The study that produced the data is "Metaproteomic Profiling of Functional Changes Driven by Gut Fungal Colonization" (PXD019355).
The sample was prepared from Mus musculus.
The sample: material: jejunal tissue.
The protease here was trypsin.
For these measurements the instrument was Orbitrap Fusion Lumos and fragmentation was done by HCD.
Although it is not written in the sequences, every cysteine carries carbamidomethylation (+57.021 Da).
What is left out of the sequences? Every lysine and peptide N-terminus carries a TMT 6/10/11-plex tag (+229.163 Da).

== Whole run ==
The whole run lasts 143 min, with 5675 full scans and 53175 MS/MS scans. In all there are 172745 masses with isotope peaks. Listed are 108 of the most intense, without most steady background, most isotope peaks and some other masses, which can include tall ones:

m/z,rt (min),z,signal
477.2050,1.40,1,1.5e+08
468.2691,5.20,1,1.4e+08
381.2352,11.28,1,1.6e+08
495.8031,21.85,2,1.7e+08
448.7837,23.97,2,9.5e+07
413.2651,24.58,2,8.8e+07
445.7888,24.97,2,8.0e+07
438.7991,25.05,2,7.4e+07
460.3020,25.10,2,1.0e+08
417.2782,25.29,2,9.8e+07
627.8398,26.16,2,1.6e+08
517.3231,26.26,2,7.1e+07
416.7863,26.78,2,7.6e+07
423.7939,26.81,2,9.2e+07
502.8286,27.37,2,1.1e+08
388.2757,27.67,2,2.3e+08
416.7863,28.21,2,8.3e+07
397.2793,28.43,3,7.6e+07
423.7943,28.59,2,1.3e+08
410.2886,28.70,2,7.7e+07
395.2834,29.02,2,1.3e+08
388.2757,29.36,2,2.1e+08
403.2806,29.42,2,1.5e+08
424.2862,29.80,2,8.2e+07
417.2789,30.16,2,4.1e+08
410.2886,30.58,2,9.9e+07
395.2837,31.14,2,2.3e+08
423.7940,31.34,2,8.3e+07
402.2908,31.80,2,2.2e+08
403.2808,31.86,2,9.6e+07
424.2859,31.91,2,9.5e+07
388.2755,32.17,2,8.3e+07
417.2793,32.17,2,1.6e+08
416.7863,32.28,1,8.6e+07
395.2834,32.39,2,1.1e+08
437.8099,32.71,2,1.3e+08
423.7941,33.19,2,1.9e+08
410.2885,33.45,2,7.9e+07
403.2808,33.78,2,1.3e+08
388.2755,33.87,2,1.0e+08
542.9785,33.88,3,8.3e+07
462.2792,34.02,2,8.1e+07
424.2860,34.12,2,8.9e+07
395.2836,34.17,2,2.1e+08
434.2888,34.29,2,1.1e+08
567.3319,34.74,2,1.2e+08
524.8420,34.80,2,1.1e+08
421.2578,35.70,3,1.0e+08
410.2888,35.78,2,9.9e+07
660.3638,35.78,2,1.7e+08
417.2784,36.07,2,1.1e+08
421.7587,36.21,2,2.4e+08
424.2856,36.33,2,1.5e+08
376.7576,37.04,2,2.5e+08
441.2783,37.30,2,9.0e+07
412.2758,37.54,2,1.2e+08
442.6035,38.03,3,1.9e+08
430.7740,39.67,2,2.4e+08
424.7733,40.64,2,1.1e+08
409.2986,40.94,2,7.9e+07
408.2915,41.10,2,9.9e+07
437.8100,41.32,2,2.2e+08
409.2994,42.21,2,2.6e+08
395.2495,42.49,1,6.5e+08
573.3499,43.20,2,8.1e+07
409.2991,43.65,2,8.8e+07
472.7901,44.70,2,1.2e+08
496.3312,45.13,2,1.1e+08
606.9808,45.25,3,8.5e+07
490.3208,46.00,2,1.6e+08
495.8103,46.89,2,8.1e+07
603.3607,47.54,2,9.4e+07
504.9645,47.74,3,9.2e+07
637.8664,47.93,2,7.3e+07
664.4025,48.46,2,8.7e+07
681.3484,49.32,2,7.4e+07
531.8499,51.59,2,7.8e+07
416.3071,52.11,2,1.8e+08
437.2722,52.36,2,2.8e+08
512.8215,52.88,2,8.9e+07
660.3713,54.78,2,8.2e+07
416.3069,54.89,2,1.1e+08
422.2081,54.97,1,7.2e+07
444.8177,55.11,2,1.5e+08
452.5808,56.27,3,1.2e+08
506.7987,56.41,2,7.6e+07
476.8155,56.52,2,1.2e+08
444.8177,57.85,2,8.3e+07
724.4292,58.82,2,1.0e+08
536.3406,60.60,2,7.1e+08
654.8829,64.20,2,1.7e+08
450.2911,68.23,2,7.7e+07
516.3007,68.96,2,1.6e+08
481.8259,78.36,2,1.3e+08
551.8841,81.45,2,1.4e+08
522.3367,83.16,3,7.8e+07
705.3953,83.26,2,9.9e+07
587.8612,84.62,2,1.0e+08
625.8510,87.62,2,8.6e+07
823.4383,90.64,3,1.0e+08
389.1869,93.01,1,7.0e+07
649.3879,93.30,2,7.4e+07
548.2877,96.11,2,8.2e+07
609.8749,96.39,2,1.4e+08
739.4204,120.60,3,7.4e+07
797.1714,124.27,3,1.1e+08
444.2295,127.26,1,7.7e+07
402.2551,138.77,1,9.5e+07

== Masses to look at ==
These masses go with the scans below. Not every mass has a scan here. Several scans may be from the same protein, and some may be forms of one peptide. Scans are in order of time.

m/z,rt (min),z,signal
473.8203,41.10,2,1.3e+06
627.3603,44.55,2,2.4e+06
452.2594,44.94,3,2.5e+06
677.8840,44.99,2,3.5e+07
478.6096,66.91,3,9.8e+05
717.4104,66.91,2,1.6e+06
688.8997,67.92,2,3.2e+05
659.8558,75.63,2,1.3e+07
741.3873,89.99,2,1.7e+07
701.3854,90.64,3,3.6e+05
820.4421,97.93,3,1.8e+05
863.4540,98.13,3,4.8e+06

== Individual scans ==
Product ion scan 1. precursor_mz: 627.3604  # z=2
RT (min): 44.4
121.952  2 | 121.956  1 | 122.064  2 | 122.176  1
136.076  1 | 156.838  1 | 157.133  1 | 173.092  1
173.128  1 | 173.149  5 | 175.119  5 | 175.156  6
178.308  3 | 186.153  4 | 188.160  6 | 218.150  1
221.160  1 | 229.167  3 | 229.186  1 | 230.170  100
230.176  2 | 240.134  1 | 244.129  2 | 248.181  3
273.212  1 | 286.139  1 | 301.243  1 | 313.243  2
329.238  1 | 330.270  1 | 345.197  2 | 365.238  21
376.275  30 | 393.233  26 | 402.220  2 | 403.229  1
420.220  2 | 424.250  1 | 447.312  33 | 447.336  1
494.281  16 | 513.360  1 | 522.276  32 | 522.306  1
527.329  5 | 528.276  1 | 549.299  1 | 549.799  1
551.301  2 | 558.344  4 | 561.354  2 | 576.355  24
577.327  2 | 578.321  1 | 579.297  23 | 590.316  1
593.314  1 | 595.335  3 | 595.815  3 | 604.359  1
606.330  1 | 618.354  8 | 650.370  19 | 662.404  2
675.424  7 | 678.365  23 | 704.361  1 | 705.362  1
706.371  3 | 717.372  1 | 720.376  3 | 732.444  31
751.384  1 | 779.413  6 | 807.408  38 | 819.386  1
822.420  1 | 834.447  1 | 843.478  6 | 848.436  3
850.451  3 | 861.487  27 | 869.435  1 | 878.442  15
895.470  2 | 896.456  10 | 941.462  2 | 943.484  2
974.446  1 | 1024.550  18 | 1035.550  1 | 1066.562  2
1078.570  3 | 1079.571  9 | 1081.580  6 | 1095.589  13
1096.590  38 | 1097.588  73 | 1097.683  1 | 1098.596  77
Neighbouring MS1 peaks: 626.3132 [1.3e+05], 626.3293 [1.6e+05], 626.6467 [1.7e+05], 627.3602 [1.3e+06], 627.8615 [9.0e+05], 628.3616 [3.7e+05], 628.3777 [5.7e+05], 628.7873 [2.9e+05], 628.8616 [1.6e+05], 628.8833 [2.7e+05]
Fragment annotation:
376.275: y1 +K
447.312: y2 +A
576.355: y3 +E
675.424: y4 +V
732.444: y5 +G
861.487: y6 +E
393.233: b1 +Y
522.276: b2 +E
579.297: b3 +G
678.365: b4 +V
807.408: b5 +E
878.442: b6 +A
558.344: y3-18
843.478: y6-18
365.238: a1
494.281: a2
551.301: a3
650.370: a4
779.413: a5
850.451: a6
618.354: prec-18^2+
286.139: EGV internal
136.076: immonium Y
230.170: tag ion
ID: YEGVEAK (near certain)

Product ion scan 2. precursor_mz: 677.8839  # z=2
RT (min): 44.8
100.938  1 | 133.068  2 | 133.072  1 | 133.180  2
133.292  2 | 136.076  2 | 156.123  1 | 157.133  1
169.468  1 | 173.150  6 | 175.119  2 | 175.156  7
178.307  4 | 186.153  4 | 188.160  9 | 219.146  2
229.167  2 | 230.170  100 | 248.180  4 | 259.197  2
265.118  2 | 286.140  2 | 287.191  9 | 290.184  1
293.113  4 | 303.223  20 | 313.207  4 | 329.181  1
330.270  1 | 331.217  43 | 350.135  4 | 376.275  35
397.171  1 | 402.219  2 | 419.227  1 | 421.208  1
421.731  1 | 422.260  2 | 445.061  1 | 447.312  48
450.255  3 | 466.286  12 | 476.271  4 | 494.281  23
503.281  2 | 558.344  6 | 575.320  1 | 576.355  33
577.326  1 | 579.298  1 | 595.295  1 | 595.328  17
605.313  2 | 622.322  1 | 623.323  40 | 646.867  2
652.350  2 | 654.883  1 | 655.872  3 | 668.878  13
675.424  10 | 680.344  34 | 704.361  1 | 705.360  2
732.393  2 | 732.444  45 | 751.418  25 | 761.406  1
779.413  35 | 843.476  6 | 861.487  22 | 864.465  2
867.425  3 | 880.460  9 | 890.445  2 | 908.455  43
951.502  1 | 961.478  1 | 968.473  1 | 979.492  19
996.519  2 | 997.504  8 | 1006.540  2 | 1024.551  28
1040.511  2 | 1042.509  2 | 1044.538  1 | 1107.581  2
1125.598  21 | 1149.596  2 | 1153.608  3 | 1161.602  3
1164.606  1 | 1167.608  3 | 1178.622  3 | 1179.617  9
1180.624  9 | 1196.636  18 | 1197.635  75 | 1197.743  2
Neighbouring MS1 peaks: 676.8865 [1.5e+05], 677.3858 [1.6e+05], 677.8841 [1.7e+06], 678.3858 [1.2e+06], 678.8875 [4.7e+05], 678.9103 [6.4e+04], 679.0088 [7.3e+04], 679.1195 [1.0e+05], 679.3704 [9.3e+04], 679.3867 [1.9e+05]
Against scan 1, this peptide measures about 101.05 Da heavier. Shared peaks include scan 1's y1, y2, y3, y4, y5 and y6. Moved by the same mass: scan 1's b1 to 494.281 (b2 here), b2 to 623.323 (b3 here), b3 to 680.344 (b4 here), b4 to 779.413 (b5 here), b5 to 908.455 (b6 here).
Fragment annotation:
376.275: y1 +K
447.312: y2 +A
576.355: y3 +E
675.424: y4 +V
732.444: y5 +G
861.487: y6 +E
1024.551: y7 +Y
331.217: b1 +T
494.281: b2 +Y
623.323: b3 +E
680.344: b4 +G
779.413: b5 +V
908.455: b6 +E
979.492: b7 +A
558.344: y3-18
843.476: y6-18
1006.540: y7-18
476.271: b2-18
605.313: b3-18
761.406: b5-18
890.445: b6-18
961.478: b7-18
303.223: a1
466.286: a2
595.328: a3
652.350: a4
751.418: a5
880.460: a6
951.502: a7
668.878: prec-18^2+
265.118: YE-28 internal
286.140: EGV internal
293.113: YE internal
350.135: YEG internal
136.076: immonium Y
230.170: tag ion
ID: TYEGVEAK (near certain)

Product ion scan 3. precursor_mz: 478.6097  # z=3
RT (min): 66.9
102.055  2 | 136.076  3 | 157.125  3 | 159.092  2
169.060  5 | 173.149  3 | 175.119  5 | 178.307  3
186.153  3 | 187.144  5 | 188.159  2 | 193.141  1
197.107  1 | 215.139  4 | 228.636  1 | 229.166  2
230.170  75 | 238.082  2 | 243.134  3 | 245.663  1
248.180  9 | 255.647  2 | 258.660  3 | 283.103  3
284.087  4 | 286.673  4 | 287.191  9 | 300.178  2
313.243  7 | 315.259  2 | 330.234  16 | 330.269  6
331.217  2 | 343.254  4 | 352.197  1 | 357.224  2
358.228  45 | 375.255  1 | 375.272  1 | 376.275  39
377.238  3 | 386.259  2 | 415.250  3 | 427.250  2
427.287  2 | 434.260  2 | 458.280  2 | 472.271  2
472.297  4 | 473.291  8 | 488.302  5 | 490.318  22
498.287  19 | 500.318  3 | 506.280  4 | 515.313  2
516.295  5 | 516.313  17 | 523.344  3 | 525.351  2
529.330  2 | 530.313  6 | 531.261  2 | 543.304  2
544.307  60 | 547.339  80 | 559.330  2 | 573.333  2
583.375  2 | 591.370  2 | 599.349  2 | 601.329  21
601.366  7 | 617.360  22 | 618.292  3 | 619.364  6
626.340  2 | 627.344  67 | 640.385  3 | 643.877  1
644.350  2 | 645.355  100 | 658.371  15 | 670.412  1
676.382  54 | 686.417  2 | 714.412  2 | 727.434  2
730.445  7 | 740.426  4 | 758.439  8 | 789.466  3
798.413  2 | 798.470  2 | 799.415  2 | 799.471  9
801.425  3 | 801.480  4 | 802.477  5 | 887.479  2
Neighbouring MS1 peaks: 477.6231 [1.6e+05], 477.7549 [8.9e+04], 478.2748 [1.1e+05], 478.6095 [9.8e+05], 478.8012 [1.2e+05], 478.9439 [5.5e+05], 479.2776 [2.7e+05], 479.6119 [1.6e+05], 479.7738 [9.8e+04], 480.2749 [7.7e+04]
Fragment annotation:
376.275: y1 +K
490.318: y2 +N
245.663: y2^2+
547.339: y3 +G
676.382: y4 +E
789.466: y5 +I
287.191: b1 +G
358.228: b2 +A
544.307: b3 +W
645.355: b4 +T
758.439: b5 +I
887.479: b6 +E
473.291: y2-17
529.330: y3-18
530.313: y3-17
658.371: y4-18
627.344: b4-18
740.426: b5-18
330.234: a2
516.313: a3
617.360: a4
730.445: a5
187.144: TI-28 internal
215.139: TI internal
243.134: IE internal
102.055: immonium E
159.092: immonium W
230.170: tag ion
ID: GAWTIEGNK (near certain)

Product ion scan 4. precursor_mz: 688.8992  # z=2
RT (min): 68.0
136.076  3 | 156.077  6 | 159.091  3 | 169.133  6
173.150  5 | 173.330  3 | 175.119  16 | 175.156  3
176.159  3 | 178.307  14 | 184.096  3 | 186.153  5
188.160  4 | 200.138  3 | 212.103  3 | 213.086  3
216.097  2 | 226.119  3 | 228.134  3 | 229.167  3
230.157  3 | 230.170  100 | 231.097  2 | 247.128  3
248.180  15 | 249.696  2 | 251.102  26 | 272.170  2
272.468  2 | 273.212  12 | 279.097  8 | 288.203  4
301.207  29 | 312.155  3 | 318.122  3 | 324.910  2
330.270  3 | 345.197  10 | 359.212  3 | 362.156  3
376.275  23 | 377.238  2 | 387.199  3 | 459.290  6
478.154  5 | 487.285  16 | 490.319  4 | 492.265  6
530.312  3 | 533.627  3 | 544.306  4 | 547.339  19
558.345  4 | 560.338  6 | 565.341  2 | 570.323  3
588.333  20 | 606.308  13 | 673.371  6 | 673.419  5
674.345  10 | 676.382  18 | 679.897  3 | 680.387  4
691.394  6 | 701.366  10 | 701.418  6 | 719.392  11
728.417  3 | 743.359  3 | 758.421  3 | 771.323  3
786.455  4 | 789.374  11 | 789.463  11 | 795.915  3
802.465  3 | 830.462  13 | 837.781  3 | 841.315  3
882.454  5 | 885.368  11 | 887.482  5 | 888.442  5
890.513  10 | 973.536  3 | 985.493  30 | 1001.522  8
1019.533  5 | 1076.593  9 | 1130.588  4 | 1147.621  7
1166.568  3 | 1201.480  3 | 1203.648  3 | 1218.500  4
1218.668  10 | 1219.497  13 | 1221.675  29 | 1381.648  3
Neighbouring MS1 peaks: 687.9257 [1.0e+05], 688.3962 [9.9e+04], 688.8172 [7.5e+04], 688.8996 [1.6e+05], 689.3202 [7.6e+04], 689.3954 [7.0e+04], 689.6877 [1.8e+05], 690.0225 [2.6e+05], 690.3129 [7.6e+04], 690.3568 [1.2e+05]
Against scan 3, this peptide measures about 57.02 Da lighter. Shared peaks include scan 3's y1, y2, y3, y4 and y5. Moved by the same mass: that scan's b2 to 301.207 (b1 here), b3 to 487.285 (b2 here), b4 to 588.333 (b3 here), b5 to 701.418 (b4 here), b6 to 830.462 (b5 here).
Fragment annotation:
376.275: y1 +K
490.319: y2 +N
547.339: y3 +G
676.382: y4 +E
789.463: y5 +I
890.513: y6 +T
1076.593: y7 +W
301.207: b1 +A
487.285: b2 +W
588.333: b3 +T
701.418: b4 +I
830.462: b5 +E
887.482: b6 +G
1001.522: b7 +N
530.312: y3-17
570.323: b3-18
273.212: a1
459.290: a2
560.338: a3
673.419: a4
802.465: a5
679.897: prec-18^2+
680.387: prec-17^2+
159.091: immonium W
230.170: tag ion
ID: AWTIEGNK (near certain)

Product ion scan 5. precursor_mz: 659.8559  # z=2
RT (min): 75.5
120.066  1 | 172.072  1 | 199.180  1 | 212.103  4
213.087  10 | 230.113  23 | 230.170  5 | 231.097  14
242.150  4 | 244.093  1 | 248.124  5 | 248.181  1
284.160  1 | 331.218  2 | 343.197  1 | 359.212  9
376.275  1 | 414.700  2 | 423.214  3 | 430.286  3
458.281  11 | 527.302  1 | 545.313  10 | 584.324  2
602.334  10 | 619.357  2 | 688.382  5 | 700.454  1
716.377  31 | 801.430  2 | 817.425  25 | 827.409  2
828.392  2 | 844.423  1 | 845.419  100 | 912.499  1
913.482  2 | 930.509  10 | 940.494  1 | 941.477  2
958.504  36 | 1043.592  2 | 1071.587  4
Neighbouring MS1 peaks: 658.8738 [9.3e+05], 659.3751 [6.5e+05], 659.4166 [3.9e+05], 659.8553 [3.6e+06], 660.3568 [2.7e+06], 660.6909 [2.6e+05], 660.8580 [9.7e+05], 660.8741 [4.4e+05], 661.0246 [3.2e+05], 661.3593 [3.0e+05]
Fragment annotation:
120.066: y1 +T
248.124: y2 +Q
359.212: b1 +E
458.281: b2 +V
545.313: b3 +S
602.334: b4 +G
716.377: b5 +N
845.419: b6 +E
958.504: b7 +L
1071.587: b8 +I
230.113: y2-18
231.097: y2-17
343.197: y3-18
527.302: b3-18
584.324: b4-18
827.409: b6-18
828.392: b6-17
940.494: b7-18
941.477: b7-17
331.218: a1
430.286: a2
688.382: a5
817.425: a6
930.509: a7
1043.592: a8
172.072: GN internal
242.150: IQ internal
244.093: NE internal
230.170: tag ion
ID: EVSGNELIQT (near certain)

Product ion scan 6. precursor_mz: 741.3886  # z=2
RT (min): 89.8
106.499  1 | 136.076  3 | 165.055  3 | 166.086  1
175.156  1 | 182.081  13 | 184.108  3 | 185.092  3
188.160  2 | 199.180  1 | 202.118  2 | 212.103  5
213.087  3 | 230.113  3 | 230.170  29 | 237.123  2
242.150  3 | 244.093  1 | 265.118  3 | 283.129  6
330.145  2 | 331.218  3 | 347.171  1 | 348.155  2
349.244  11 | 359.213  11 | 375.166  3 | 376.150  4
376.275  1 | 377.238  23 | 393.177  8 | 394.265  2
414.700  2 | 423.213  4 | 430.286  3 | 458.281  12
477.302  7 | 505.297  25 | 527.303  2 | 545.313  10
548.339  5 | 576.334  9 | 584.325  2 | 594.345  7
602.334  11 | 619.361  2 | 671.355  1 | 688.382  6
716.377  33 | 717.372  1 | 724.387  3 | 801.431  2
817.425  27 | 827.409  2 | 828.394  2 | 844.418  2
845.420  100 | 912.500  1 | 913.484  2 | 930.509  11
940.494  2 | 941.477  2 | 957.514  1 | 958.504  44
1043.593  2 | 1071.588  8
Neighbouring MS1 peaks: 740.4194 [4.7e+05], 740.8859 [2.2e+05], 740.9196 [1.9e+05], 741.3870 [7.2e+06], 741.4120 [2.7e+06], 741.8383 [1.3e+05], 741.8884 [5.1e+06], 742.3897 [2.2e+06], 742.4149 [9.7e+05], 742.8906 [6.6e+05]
Relative to scan 5, this peptide measures about 163.07 Da heavier. Shared peaks include that scan's b1, b2, b3, b4, b5, b6, b7 and b8. Shifted by that mass: that scan's y1 to 283.129 (y2 here).
Fragment annotation:
182.081: y1 +Y
283.129: y2 +T
359.213: b1 +E
458.281: b2 +V
545.313: b3 +S
602.334: b4 +G
716.377: b5 +N
845.420: b6 +E
958.504: b7 +L
1071.588: b8 +I
265.118: y2-18
393.177: y3-18
527.303: b3-18
584.325: b4-18
827.409: b6-18
828.394: b6-17
940.494: b7-18
941.477: b7-17
331.218: a1
430.286: a2
688.382: a5
817.425: a6
930.509: a7
1043.593: a8
202.118: QT-28 internal
212.103: QT-18 internal
230.113: QT internal
242.150: IQ internal
244.093: NE internal
136.076: immonium Y
230.170: tag ion
ID: EVSGNELIQTY (near certain)

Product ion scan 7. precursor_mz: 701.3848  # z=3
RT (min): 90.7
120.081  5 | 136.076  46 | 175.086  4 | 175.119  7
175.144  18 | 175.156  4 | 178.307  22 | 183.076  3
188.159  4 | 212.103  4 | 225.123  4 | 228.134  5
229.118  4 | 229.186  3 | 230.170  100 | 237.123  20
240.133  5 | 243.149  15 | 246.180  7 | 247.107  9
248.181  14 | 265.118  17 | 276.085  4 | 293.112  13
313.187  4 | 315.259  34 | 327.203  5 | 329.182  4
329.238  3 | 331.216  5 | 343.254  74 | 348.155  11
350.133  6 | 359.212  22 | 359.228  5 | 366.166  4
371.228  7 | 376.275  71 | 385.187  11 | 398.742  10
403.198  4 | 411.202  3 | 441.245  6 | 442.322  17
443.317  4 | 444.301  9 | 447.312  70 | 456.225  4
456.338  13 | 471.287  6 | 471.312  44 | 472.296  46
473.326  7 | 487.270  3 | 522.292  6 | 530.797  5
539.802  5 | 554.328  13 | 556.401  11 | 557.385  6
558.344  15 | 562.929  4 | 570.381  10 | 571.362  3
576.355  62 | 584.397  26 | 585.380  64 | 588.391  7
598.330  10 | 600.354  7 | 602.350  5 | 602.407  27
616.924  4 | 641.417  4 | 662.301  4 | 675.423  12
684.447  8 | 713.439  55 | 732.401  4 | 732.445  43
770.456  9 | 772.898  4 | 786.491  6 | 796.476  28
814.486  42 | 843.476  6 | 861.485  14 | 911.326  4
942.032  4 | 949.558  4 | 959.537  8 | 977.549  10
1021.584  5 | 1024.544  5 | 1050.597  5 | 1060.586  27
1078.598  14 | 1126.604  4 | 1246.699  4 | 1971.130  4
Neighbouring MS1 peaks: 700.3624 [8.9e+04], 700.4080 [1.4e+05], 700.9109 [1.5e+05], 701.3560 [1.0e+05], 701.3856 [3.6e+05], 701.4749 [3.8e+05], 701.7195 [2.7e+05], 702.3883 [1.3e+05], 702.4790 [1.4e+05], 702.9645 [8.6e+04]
Against scan 2, this peptide measures about 747.38 Da heavier. Shared peaks include scan 2's y1, y2, y3, y4, y5, y6 and y7. Shifted by that mass: that scan's b1 to 1078.598 (b7 here).
Fragment annotation:
376.275: y1 +K
447.312: y2 +A
576.355: y3 +E
675.423: y4 +V
732.445: y5 +G
861.485: y6 +E
1024.544: y7 +Y
359.212: b1 +E
472.296: b2 +L
585.380: b3 +I
713.439: b4 +Q
814.486: b5 +T
977.549: b6 +Y
1078.598: b7 +T
558.344: y3-18
843.476: y6-18
796.476: b5-18
959.537: b6-18
1060.586: b7-18
331.216: a1
444.301: a2
557.385: a3
786.491: a5
949.558: a6
1050.597: a7
229.118: VE internal
237.123: TY-28 internal
247.107: TY-18 internal
265.118: TY internal
293.112: YE internal
348.155: TYT-18 internal
350.133: YEG internal
366.166: TYT internal
136.076: immonium Y
230.170: tag ion
ID: ELIQTYTYEGVEAK (near certain)

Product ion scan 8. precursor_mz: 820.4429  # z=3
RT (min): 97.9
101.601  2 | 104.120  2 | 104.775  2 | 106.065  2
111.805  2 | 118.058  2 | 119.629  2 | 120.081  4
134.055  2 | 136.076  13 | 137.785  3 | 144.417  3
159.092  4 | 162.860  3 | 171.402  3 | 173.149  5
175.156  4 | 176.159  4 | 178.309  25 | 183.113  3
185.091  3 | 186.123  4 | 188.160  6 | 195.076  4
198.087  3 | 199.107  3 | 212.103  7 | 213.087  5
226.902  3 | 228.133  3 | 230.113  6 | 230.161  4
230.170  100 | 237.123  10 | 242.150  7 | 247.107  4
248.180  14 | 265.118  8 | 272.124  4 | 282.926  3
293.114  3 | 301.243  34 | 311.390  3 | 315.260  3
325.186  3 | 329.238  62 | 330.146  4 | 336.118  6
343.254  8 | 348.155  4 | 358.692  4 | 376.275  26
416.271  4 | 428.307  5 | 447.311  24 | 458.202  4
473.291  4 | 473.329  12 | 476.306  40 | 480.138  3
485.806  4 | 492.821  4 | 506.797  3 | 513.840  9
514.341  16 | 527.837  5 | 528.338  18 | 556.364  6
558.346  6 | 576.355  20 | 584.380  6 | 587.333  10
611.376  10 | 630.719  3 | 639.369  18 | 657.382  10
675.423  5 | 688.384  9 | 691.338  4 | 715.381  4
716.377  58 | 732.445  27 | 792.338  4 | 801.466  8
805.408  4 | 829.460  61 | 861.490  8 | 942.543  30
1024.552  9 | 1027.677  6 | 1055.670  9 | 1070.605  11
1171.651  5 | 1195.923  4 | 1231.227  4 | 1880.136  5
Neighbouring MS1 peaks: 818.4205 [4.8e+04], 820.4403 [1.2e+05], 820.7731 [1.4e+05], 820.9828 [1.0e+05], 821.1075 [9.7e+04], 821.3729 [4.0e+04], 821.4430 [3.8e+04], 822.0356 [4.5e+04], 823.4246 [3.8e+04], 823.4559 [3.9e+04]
Against scan 7, this peptide measures about 357.17 Da heavier. The peaks in common include that scan's y1, y2, y3, y4, y5, y6 and y7. Moved by the same mass: that scan's b1 to 716.377 (b5 here), b2 to 829.460 (b6 here), b3 to 942.543 (b7 here), b4 to 1070.605 (b8 here), b5 to 1171.651 (b9 here).
Fragment annotation:
376.275: y1 +K
447.311: y2 +A
576.355: y3 +E
675.423: y4 +V
732.445: y5 +G
861.490: y6 +E
1024.552: y7 +Y
329.238: b1 +V
416.271: b2 +S
473.291: b3 +G
587.333: b4 +N
716.377: b5 +E
829.460: b6 +L
942.543: b7 +I
1070.605: b8 +Q
1171.651: b9 +T
558.346: y3-18
301.243: a1
688.384: a5
801.466: a6
212.103: QT-18 internal
230.113: QT internal
237.123: TY-28 internal
242.150: IQ internal
247.107: TY-18 internal
265.118: TY internal
293.114: YE internal
136.076: immonium Y
230.170: tag ion
ID: VSGNELIQTYTYEGVEAK (near certain)

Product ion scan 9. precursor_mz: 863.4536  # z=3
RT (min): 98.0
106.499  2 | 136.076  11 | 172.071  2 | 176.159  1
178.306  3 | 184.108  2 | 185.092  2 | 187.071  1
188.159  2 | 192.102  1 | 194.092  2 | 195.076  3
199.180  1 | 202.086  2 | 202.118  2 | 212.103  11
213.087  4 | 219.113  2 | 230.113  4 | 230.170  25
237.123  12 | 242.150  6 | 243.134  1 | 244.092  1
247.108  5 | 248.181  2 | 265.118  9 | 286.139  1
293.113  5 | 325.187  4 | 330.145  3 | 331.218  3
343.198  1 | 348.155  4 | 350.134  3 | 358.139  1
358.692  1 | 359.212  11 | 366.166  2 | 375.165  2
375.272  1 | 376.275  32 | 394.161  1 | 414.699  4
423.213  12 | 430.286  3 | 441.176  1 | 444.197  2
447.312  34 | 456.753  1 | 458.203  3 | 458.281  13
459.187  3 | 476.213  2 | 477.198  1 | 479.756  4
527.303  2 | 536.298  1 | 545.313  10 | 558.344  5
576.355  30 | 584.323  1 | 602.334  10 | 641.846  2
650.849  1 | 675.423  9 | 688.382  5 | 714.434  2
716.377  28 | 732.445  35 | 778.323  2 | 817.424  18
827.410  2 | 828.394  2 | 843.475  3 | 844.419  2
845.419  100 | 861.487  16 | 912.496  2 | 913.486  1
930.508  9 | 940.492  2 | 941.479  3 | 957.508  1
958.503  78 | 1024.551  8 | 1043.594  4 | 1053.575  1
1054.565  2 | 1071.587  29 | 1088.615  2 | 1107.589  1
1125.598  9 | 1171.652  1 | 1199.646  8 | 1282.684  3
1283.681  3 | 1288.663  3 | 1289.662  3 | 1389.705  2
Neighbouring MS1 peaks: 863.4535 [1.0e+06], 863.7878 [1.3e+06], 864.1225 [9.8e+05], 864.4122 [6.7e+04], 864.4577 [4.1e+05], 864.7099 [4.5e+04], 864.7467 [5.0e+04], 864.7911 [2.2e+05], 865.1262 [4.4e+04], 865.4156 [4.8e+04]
Against scan 8, the neutral mass is about 129.03 Da heavier. Shared peaks include that scan's y1, y2, y3, y4, y5, y6 and y7. Shifted by that mass: scan 8's b1 to 458.281 (b2 here), b2 to 545.313 (b3 here), b3 to 602.334 (b4 here), b4 to 716.377 (b5 here), b5 to 845.419 (b6 here).
Fragment annotation:
376.275: y1 +K
447.312: y2 +A
576.355: y3 +E
675.423: y4 +V
732.445: y5 +G
861.487: y6 +E
1024.551: y7 +Y
1125.598: y8 +T
1288.663: y9 +Y
1389.705: y10 +T
359.212: b1 +E
458.281: b2 +V
545.313: b3 +S
602.334: b4 +G
716.377: b5 +N
845.419: b6 +E
958.503: b7 +L
1071.587: b8 +I
1199.646: b9 +Q
558.344: y3-18
714.434: y5-18
843.475: y6-18
1107.589: y8-18
527.303: b3-18
584.323: b4-18
827.410: b6-18
828.394: b6-17
940.492: b7-18
941.479: b7-17
1053.575: b8-18
1054.565: b8-17
1282.684: b10-18
331.218: a1
430.286: a2
688.382: a5
817.424: a6
930.508: a7
1043.594: a8
1171.652: a9
172.071: GN internal
187.071: EG internal
202.118: QT-28 internal
212.103: QT-18 internal
230.113: QT internal
237.123: TY-28 internal
242.150: IQ internal
243.134: EL internal
244.092: NE internal
247.108: TY-18 internal
265.118: TY internal
286.139: EGV internal
293.113: YE internal
325.187: IQT-18 internal
343.198: IQT internal
348.155: TYT-18 internal
350.134: YEG internal
366.166: TYT internal
394.161: TYE internal
136.076: immonium Y
230.170: tag ion
1283.681: b10-18 13C
1289.662: y9 13C
ID: EVSGNELIQTYTYEGVEAK (near certain)

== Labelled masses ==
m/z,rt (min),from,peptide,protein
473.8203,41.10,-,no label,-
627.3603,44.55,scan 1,YEGVEAK,Fabp2
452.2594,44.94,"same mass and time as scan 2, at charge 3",TYEGVEAK,Fabp2
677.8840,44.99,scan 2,TYEGVEAK,Fabp2
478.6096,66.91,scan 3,GAWTIEGNK,Fabp2
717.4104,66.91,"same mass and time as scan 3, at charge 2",GAWTIEGNK,Fabp2
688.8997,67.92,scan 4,AWTIEGNK,Fabp2
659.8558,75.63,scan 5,EVSGNELIQT,Fabp2
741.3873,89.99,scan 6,EVSGNELIQTY,Fabp2
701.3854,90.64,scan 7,ELIQTYTYEGVEAK,Fabp2
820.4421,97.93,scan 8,VSGNELIQTYTYEGVEAK,Fabp2
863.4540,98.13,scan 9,EVSGNELIQTYTYEGVEAK,Fabp2

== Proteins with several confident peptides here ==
- Scans 1, 2, 3, 4, 5, 6, 7, 8 and 9: 9 peptides of Fatty acid-binding protein, intestinal (Fabp2, P55050). These scans cover residues 81-89 and 108-126 of its 132 residues.